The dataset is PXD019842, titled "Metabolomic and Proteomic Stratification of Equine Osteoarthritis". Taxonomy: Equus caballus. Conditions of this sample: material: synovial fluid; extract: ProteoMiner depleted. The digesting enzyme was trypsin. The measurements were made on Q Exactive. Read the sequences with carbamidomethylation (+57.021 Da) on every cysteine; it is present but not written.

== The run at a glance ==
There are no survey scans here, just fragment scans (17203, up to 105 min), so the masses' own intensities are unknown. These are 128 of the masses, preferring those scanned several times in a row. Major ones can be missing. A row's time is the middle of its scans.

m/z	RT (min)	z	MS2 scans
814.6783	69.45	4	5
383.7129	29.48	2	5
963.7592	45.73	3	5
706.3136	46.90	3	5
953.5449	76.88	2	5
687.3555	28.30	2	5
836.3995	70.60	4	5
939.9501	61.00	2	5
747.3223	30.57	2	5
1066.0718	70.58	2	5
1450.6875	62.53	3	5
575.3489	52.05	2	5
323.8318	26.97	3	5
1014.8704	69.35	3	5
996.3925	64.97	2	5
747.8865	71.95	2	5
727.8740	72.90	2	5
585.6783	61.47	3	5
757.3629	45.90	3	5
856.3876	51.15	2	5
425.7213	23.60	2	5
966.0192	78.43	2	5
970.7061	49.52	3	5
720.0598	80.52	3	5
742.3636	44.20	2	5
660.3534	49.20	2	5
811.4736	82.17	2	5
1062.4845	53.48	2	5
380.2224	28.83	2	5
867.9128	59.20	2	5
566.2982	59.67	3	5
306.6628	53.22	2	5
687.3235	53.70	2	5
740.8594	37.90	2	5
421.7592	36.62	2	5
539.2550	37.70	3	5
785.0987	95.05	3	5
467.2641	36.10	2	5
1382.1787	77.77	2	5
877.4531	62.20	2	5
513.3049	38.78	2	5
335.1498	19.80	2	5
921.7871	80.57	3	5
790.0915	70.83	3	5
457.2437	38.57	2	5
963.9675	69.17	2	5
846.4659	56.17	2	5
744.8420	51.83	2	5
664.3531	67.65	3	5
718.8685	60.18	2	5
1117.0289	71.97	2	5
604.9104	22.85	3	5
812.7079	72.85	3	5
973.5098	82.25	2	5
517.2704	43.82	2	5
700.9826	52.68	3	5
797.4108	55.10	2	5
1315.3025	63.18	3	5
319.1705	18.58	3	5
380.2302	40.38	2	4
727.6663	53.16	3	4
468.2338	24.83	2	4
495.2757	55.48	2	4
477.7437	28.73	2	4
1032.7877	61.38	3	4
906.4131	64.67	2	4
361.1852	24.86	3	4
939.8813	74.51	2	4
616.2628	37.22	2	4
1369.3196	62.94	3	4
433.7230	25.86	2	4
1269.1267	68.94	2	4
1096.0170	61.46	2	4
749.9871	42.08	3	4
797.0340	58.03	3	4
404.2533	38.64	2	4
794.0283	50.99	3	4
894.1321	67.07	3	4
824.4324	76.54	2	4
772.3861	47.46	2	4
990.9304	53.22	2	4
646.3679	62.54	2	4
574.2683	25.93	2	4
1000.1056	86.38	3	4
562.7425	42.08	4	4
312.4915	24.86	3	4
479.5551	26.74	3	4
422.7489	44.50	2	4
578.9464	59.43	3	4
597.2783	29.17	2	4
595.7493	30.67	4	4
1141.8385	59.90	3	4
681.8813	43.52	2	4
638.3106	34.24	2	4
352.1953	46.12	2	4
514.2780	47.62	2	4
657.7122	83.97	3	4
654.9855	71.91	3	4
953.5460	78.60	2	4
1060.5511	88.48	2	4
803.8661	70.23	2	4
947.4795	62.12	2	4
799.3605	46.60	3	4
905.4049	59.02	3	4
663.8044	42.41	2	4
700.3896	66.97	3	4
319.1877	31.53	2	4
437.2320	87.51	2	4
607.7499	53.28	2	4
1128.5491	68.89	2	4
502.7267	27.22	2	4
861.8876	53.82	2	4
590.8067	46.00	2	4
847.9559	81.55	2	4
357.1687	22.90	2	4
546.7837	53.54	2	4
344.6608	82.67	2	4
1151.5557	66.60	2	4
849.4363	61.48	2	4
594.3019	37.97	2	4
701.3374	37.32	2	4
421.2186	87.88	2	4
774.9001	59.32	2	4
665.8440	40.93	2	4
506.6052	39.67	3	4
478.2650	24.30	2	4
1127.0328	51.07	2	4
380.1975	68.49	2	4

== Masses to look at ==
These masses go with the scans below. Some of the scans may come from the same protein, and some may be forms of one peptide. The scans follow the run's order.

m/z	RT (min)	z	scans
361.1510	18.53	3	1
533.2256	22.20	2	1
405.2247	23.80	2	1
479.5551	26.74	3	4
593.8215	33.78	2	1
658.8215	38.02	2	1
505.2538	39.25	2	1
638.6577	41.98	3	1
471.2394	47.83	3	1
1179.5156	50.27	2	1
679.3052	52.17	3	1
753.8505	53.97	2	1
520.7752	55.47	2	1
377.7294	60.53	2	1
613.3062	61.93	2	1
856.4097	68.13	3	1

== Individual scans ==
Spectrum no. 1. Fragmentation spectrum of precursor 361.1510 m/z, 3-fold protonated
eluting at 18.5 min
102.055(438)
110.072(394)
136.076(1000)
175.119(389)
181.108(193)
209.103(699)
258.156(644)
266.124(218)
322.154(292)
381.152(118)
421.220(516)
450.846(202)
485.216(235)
Candidate sequences:
  AHGDSEYM[+15.9949]R	almost certain, 99%
Protein: Complement C5 (C5, A0A9L0RMF3)
Fragment matches: imm. E 102.055, imm. H 110.072, imm. Y 136.076, y1 175.119, a2 181.108, b2 209.103, y2-64 258.156, b3 266.124, y2 322.154, b4 381.152, y3-64 421.220, y3 485.216

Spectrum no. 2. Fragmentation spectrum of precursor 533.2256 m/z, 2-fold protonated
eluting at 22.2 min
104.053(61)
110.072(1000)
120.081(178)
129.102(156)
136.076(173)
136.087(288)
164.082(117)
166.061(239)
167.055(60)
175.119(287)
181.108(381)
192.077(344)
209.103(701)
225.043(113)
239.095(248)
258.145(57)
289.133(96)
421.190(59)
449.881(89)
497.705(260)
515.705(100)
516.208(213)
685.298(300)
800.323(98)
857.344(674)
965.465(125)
Candidate sequences:
  AHGDSEYMR	almost certain, 99%
Protein: Complement C5 (C5, A0A9L0RMF3)
Fragment matches: imm. M 104.053, imm. H 110.072, imm. Y 136.076, y1 175.119, a2 181.108, b2 209.103, y2-17 289.133, y8^2 497.705, y5 685.298, y6 800.323, y7 857.344

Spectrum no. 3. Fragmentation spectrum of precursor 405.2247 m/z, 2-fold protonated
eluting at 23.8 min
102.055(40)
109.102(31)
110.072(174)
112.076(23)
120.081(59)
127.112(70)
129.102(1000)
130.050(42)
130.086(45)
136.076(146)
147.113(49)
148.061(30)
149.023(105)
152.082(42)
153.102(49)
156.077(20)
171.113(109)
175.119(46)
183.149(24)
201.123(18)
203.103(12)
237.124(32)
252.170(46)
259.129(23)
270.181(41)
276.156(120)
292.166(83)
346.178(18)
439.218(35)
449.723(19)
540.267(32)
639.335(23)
Candidate sequences:
  LGTVYEK	less likely, 30%
  AVVYTEK	less likely, 25%
Fragment matches (first sequence): imm. E 102.055, y1-18 129.102, y1-17 130.086, imm. Y 136.076, y1 147.113, b2-18 153.102, b2 171.113, y2-17 259.129, y2 276.156, y3 439.218, y5 639.335

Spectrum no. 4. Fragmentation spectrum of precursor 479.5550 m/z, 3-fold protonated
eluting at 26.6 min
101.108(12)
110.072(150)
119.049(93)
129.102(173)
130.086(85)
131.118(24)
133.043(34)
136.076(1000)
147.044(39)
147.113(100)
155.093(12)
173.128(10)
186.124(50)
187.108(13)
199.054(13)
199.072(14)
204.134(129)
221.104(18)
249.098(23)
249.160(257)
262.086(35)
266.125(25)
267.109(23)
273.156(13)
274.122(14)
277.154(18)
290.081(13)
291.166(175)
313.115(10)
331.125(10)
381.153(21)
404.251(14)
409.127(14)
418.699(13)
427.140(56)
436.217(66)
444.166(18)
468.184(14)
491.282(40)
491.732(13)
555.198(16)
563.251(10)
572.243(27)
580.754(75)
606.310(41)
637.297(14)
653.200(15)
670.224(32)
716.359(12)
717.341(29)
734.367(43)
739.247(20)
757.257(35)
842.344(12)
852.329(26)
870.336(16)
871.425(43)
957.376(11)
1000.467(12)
Candidate sequences:
  YICEHQDSISGK	almost certain, 99%
Protein: Albumin (ALB, P35747)
Fragment matches: imm. K 101.108, imm. H 110.072, y1-18 129.102, y1-17 130.086, imm. C(cam) 133.043, imm. Y 136.076, y1 147.113, y2-18 186.124, y2-17 187.108, y2 204.134, int EH-18 249.098, a2 249.160, int CE-28 262.086, int HQ 266.125, int EH 267.109, y3-18 273.156, int IC 274.122, b2 277.154, int CE 290.081, y3 291.166, int QDS-18 313.115, int QDS 331.125, int HQD 381.153, y4 404.251, int CEH-18 409.127, int CEH 427.140, y8^2 436.217, int HQDS 468.184, y5 491.282, y9-18^2 491.732, int CEHQ 555.198, y10-17^2 572.243, y10^2 580.754, y6 606.310, y11^2 637.297, y7-18 716.359, y7-17 717.341, y7 734.367, y8 871.425, y9 1000.467

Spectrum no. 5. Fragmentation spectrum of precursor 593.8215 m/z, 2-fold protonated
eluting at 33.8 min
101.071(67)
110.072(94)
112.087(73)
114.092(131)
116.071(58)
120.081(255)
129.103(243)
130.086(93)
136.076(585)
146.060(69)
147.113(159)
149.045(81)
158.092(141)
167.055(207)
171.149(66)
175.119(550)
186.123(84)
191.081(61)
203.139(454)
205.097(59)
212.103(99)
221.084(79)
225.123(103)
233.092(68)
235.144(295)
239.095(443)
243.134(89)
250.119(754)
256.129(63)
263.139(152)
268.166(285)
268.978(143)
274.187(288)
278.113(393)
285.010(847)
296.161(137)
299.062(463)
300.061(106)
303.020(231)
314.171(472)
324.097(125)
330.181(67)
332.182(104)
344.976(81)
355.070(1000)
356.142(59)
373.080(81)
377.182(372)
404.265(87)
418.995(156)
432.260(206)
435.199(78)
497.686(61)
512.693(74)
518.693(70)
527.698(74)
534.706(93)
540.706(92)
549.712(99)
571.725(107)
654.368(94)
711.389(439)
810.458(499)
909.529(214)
Candidate sequences:
  NYVVGGVVSHR	almost certain, 99%
Protein: Fibulin-1 (FBLN1, A0A3Q2GXX5)
Fragment matches: imm. H 110.072, imm. R-17 112.087, imm. Y 136.076, y1-17 158.092, y1 175.119, a2 250.119, b2 278.113, b3 377.182, y6 654.368, y7 711.389, y8 810.458, y9 909.529

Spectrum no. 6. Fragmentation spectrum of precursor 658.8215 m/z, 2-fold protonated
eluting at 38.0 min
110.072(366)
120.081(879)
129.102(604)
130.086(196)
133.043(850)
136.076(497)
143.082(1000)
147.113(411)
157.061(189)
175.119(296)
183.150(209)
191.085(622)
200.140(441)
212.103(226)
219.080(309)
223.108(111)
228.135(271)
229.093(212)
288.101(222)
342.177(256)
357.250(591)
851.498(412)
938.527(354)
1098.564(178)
Candidate sequences:
  SMCSPNSPVPIK	highly likely, 90%
Protein: Ig mu chain C region (IGHM, A0A3Q2H908)
Fragment matches: y1-18 129.102, y1-17 130.086, imm. C(cam) 133.043, y1 147.113, a2 191.085, b2 219.080, y3 357.250, y8 851.498, y9 938.527, y10 1098.564

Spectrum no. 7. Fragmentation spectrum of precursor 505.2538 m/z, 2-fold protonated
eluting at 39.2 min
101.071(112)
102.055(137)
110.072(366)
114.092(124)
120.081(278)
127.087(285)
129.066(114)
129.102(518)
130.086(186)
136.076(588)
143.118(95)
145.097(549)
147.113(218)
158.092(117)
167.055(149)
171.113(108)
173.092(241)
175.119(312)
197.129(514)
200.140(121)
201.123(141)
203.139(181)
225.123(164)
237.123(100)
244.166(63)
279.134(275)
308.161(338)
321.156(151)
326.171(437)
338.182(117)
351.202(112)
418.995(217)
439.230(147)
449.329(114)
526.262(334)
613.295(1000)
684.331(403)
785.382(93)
Candidate sequences:
  [-17.0265]-QITASSTYR	almost certain, 99%
Protein: Milk fat globule EGF and factor V/VIII domain containing (MFGE8, F7B0S3)
Fragment matches: imm. Q 101.071, imm. Y 136.076, int TA-28 145.097, y1-17 158.092, int TA 173.092, y1 175.119, a2 197.129, b2 225.123, b3-18 308.161, y2-17 321.156, b3 326.171, y2 338.182, y3 439.230, y4 526.262, y5 613.295, y6 684.331, y7 785.382

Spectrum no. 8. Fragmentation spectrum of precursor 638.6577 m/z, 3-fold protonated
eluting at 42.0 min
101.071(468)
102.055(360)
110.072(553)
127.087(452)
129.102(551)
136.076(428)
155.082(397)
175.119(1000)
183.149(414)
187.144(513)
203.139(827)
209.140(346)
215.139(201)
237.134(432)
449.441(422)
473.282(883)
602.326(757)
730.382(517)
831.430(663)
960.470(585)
Candidate sequences:
  LTSDQAAGPLETQEGLQR	highly likely, 90%
Protein: Myocilin (MYOC, F6QKR7)
Fragment matches: imm. Q 101.071, imm. E 102.055, int GP-28 127.087, int GP 155.082, y1 175.119, a2 187.144, b2 215.139, y4 473.282, y5 602.326, y6 730.382, y7 831.430, y8 960.470

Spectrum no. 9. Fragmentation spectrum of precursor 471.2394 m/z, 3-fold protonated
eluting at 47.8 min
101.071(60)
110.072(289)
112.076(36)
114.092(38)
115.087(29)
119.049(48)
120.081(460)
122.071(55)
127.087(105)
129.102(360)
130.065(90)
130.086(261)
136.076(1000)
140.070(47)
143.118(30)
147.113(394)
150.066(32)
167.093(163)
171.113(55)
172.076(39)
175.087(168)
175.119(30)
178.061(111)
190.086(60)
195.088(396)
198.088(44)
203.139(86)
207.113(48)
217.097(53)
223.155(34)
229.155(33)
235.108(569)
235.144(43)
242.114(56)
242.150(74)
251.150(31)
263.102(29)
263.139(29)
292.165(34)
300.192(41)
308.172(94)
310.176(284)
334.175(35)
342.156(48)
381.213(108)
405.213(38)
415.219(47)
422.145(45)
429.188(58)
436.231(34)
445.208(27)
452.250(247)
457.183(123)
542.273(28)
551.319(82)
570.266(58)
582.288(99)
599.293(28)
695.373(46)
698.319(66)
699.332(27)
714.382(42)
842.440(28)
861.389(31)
Candidate sequences:
  DFGHIQYVAAYK	almost certain, 99%
Protein: Milk fat globule EGF and factor V/VIII domain containing (MFGE8, F7B0S3)
Fragment matches: imm. Q 101.071, imm. H 110.072, imm. F 120.081, y1-18 129.102, y1-17 130.086, imm. Y 136.076, int VA-28 143.118, y1 147.113, int GH-28 167.093, int VA 171.113, int GH 195.088, int HI-28 223.155, a2 235.108, int YV-28 235.144, int IQ 242.150, int HI 251.150, b2 263.102, int YV 263.139, y2-18 292.165, int GHI 308.172, y2 310.176, int YVA 334.175, int FGH 342.156, y3 381.213, int IQY 405.213, a4 429.188, int GHIQ 436.231, y4 452.250, b4 457.183, a5 542.273, y5 551.319, b5 570.266, b6 698.319, y6 714.382, y7 842.440, b7 861.389

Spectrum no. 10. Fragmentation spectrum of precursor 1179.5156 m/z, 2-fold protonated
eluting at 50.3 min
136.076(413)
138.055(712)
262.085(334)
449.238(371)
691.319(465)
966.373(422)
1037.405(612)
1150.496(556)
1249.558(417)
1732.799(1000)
Candidate sequences:
  CTYSNPEGTVVLACDEVQCR	highly likely, 90%
Protein: Carboxypeptidase N subunit 2 (CPN2, A0A9L0SFU2)
Fragment matches: imm. Y 136.076, b2 262.085, y5 691.319, y7 966.373, y8 1037.405, y9 1150.496, y10 1249.558, y15 1732.799

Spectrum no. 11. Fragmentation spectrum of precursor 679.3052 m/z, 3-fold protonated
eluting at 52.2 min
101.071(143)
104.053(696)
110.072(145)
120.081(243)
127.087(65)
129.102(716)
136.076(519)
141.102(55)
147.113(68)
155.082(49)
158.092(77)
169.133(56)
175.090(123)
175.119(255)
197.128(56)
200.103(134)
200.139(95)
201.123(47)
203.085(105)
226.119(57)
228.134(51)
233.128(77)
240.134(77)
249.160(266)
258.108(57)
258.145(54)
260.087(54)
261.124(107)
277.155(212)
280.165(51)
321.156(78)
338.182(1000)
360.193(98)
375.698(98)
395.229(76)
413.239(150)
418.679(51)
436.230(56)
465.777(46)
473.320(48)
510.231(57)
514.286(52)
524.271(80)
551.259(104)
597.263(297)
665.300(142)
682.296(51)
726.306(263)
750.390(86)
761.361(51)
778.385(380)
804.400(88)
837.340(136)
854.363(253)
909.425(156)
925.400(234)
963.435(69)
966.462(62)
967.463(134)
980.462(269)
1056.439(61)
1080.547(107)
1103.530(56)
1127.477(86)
Candidate sequences:
  NIAHDNLMAMAQESGDYR	almost certain, 99%
Protein: C4a anaphylatoxin (LOC100059239, A0A9L0R7H5)
Fragment matches: imm. Q 101.071, imm. M 104.053, imm. H 110.072, imm. Y 136.076, y1-17 158.092, int MA-28 175.090, y1 175.119, int AQ 200.103, a2 200.139, int MA 203.085, b2 228.134, int QE 258.108, int SGD 260.087, y2-17 321.156, y2 338.182, y7-18^2 418.679, b4 436.230, y4 510.231, b5 551.259, y5 597.263, b6 665.300, y6 726.306, a7 750.390, b7-17 761.361, b7 778.385, y7-17 837.340, y7 854.363, b8 909.425, y8 925.400, b9-17 963.435, b9 980.462, y9 1056.439, y10 1127.477

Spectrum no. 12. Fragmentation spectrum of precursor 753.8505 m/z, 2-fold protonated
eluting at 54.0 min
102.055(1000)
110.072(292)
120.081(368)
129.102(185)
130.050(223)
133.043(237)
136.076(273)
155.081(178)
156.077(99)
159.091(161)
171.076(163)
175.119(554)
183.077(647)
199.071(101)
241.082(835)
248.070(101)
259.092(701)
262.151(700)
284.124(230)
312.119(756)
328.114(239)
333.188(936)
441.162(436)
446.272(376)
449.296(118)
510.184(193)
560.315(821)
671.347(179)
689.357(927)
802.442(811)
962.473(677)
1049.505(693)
Candidate sequences:
  QAEESCLQ[+0.9840]NLASR	highly likely, 85%
  QAEESCLQN[+0.9840]LASR	less likely, 10%
Protein: Apolipoprotein A-II (APOA2, P83704)
Fragment matches (first sequence): imm. E 102.055, imm. C(cam) 133.043, y1 175.119, b2-17 183.077, int EE-18 241.082, int SC 248.070, int EE 259.092, y2 262.151, b3-17 312.119, y3 333.188, b4-17 441.162, y4 446.272, y5 560.315, y6-18 671.347, y6 689.357, y7 802.442, y8 962.473, y9 1049.505

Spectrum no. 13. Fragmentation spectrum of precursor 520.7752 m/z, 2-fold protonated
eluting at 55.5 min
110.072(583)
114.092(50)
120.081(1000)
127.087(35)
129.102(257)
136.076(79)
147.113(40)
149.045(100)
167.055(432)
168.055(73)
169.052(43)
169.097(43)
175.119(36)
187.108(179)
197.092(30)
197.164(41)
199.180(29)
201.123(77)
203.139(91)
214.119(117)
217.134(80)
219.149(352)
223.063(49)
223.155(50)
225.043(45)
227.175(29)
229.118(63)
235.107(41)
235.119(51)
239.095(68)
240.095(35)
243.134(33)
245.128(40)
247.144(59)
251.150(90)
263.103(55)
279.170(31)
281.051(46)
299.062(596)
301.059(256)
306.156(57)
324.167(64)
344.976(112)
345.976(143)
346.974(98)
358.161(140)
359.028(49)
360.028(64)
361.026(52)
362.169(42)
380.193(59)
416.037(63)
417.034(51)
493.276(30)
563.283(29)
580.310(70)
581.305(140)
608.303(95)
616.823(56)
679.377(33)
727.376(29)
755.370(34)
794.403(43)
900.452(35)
Candidate sequences:
  VFDLELHPA	less likely, 25%
Protein: Procollagen C-endopeptidase enhancer (PCOLCE, F6WZ69), if the peptide is right
Fragment matches: imm. H 110.072, imm. F 120.081, y2-18 169.097, y2 187.108, a2 219.149, b2 247.144, y3-18 306.156, y3 324.167, int DLE 358.161, b3 362.169, int ELH 380.193, int LELH 493.276, y6 679.377, y7 794.403

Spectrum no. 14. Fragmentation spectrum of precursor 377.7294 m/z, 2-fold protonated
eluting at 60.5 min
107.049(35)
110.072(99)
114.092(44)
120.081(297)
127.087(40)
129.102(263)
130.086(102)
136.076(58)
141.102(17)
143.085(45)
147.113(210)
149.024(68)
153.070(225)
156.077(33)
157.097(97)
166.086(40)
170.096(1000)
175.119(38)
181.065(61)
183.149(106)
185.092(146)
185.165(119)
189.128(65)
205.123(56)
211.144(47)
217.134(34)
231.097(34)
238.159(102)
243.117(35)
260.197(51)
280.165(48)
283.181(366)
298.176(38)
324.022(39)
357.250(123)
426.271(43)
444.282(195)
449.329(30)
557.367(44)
Candidate sequences: unknown

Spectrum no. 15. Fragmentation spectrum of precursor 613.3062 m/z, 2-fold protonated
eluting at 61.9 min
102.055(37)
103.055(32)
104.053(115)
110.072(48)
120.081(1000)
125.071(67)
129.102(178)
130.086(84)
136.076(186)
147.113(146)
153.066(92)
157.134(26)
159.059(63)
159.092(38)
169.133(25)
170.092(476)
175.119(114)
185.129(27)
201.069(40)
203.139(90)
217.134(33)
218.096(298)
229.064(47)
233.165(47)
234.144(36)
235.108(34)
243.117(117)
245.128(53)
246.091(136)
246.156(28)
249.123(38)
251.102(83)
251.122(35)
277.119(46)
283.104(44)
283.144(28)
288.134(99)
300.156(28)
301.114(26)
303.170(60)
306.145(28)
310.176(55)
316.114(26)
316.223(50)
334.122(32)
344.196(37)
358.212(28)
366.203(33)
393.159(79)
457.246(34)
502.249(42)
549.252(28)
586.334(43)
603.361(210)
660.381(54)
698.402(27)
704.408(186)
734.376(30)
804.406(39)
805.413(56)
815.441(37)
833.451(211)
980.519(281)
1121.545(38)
Candidate sequences:
  NMFETPFLAR	almost certain, 99%
Protein: Milk fat globule EGF and factor V/VIII domain containing (MFGE8, F7B0S3)
Fragment matches: imm. E 102.055, imm. M 104.053, imm. F 120.081, int LA-28 157.134, y1 175.119, int LA 185.129, int PF-28 217.134, a2 218.096, b2-17 229.064, int PF 245.128, b2 246.091, y2 246.156, int FE-28 249.123, int FE 277.119, y6-17^2 344.196, int PFL 358.212, b3 393.159, y5-17 586.334, y5 603.361, y6 704.408, y7-18 815.441, y7 833.451, y8 980.519

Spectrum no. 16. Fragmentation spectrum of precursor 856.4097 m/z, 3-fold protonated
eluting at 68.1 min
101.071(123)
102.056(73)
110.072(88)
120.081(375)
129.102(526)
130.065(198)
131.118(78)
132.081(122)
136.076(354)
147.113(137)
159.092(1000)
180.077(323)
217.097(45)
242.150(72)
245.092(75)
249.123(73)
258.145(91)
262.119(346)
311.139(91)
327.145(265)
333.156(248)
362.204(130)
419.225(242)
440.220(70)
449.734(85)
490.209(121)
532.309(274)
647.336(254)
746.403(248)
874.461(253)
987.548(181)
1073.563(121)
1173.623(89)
Candidate sequences:
  FNAWTAQSNSASEWLQVDLGSQK	almost certain, 99%
Protein: Milk fat globule EGF and factor V/VIII domain containing (MFGE8, F7B0S3)
Fragment matches: imm. Q 101.071, imm. E 102.056, imm. F 120.081, y1-18 129.102, y1 147.113, imm. W 159.092, int LQ 242.150, b2-17 245.092, y2-17 258.145, b2 262.119, b3 333.156, y3 362.204, y4 419.225, y5 532.309, y6 647.336, y7 746.403, y8 874.461, y9 987.548, y10 1173.623

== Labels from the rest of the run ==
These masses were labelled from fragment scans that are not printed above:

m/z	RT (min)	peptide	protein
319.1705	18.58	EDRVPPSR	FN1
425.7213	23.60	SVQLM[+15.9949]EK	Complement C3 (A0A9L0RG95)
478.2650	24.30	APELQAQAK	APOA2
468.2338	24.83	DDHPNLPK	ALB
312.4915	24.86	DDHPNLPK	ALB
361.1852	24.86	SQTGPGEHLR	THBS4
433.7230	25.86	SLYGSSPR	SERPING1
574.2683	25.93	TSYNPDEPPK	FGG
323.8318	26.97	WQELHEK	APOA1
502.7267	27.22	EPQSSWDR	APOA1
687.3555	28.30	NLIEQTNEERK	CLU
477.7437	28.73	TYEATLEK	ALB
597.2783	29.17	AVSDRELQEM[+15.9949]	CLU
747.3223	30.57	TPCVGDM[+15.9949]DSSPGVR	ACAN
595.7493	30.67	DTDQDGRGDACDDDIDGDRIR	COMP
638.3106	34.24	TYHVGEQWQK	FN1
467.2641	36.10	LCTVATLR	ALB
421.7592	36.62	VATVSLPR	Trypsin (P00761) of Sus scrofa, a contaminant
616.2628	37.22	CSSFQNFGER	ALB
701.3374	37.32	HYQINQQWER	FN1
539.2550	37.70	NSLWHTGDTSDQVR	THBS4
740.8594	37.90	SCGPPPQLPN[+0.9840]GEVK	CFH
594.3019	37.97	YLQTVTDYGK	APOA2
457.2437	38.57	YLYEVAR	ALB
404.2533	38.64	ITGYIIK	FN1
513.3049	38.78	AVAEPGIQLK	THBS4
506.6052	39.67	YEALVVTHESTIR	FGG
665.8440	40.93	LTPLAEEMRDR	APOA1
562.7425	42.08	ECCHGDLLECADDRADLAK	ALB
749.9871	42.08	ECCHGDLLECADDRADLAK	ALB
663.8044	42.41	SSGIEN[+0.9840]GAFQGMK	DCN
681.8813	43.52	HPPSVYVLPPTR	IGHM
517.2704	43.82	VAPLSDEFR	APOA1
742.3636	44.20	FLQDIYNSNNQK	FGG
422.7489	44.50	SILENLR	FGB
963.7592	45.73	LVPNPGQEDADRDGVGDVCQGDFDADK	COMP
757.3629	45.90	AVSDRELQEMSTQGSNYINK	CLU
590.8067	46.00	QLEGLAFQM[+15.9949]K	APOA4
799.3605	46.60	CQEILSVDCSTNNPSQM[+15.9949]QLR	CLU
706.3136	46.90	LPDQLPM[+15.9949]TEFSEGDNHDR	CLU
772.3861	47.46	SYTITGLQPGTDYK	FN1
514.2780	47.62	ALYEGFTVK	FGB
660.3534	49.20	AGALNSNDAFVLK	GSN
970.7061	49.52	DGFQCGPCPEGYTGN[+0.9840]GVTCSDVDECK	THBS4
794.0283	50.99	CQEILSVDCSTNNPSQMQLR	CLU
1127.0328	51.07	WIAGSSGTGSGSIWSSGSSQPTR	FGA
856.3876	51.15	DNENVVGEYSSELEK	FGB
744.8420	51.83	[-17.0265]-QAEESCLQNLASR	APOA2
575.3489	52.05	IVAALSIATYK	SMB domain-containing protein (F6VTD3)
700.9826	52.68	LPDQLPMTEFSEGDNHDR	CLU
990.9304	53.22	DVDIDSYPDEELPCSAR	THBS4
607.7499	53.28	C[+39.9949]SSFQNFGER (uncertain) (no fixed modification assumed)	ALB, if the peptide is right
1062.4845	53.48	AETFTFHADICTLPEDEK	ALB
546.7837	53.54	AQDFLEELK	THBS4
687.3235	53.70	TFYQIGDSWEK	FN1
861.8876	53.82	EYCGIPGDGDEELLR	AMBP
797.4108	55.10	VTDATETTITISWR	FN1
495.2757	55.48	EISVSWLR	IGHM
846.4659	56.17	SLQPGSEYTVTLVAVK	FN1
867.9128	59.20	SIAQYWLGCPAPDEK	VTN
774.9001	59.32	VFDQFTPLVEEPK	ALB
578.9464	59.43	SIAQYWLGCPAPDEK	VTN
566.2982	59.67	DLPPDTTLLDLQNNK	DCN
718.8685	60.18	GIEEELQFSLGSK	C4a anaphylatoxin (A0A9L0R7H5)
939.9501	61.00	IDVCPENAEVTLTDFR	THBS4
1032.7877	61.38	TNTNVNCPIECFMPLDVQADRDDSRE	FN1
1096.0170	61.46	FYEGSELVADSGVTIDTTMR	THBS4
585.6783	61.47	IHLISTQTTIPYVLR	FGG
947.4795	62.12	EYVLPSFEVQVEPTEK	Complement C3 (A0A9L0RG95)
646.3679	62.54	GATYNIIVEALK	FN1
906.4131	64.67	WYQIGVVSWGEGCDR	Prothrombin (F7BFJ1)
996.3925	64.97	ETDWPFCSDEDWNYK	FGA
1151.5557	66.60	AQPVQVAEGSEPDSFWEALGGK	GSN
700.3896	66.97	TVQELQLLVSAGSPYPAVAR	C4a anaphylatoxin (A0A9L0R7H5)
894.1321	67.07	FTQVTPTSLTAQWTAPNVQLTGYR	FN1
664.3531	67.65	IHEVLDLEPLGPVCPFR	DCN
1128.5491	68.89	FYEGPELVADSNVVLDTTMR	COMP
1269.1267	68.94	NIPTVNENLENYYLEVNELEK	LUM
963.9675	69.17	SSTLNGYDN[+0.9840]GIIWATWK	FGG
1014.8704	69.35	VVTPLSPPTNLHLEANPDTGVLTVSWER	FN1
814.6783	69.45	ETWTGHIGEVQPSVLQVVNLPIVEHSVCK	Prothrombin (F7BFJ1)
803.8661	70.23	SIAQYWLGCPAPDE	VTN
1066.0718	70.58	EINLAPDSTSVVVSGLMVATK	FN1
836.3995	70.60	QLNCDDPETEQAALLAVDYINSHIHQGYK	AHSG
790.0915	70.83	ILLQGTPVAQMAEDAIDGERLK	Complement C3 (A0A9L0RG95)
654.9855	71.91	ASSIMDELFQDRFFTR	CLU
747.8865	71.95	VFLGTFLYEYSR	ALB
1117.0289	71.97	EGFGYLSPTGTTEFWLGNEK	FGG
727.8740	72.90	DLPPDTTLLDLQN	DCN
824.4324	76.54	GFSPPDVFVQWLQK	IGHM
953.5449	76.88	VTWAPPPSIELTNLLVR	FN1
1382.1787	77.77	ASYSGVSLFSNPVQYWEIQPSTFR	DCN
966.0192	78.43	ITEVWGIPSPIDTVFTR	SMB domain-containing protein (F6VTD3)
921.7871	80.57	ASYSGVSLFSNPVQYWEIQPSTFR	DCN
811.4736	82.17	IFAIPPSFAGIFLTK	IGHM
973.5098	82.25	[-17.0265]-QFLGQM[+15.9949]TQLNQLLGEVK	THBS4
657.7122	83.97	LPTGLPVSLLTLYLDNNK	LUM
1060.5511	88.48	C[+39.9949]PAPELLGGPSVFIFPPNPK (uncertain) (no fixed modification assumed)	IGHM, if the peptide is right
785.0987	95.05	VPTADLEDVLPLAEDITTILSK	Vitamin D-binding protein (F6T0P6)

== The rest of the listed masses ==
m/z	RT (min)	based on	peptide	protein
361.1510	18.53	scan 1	AHGDSEYM[+15.9949]R	Complement C5 (A0A9L0RMF3)
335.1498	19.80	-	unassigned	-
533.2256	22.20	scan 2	AHGDSEYMR	Complement C5 (A0A9L0RMF3)
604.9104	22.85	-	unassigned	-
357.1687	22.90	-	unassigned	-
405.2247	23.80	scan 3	LGTVYEK (only a guess)	-
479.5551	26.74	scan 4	YICEHQDSISGK	ALB
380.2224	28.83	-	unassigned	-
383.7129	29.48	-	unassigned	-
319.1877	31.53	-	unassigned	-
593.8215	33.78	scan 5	NYVVGGVVSHR	FBLN1
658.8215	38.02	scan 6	SMCSPNSPVPIK	IGHM
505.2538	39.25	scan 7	[-17.0265]-QITASSTYR	MFGE8
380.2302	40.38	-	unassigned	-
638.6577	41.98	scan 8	LTSDQAAGPLETQEGLQR	MYOC
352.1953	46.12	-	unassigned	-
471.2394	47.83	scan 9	DFGHIQYVAAYK	MFGE8
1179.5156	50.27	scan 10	CTYSNPEGTVVLACDEVQCR	CPN2
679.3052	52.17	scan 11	NIAHDNLMAMAQESGDYR	C4a anaphylatoxin (A0A9L0R7H5)
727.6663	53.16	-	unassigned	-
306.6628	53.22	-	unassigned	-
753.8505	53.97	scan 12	QAEESCLQ[+0.9840]NLASR (site uncertain)	APOA2
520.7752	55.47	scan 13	VFDLELHPA (only a guess)	PCOLCE, if the peptide is right
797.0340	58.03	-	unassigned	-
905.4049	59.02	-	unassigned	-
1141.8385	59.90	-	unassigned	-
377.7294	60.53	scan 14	unassigned	-
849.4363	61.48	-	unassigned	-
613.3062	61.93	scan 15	NMFETPFLAR	MFGE8
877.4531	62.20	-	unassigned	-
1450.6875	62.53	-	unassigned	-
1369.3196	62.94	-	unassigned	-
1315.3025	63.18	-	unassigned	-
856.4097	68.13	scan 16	FNAWTAQSNSASEWLQVDLGSQK	MFGE8
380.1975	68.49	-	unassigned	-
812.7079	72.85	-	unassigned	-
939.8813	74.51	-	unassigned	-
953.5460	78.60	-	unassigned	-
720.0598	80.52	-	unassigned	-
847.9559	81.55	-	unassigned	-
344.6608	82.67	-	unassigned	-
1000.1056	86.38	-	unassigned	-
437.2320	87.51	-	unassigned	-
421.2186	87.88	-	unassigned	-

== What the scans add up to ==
- Scans 7, 9, 15 and 16: 4 peptides of Milk fat globule EGF and factor V/VIII domain containing (MFGE8, F7B0S3). These scans cover residues 361-369, 391-413, 425-436 and 472-481 of its 503 residues.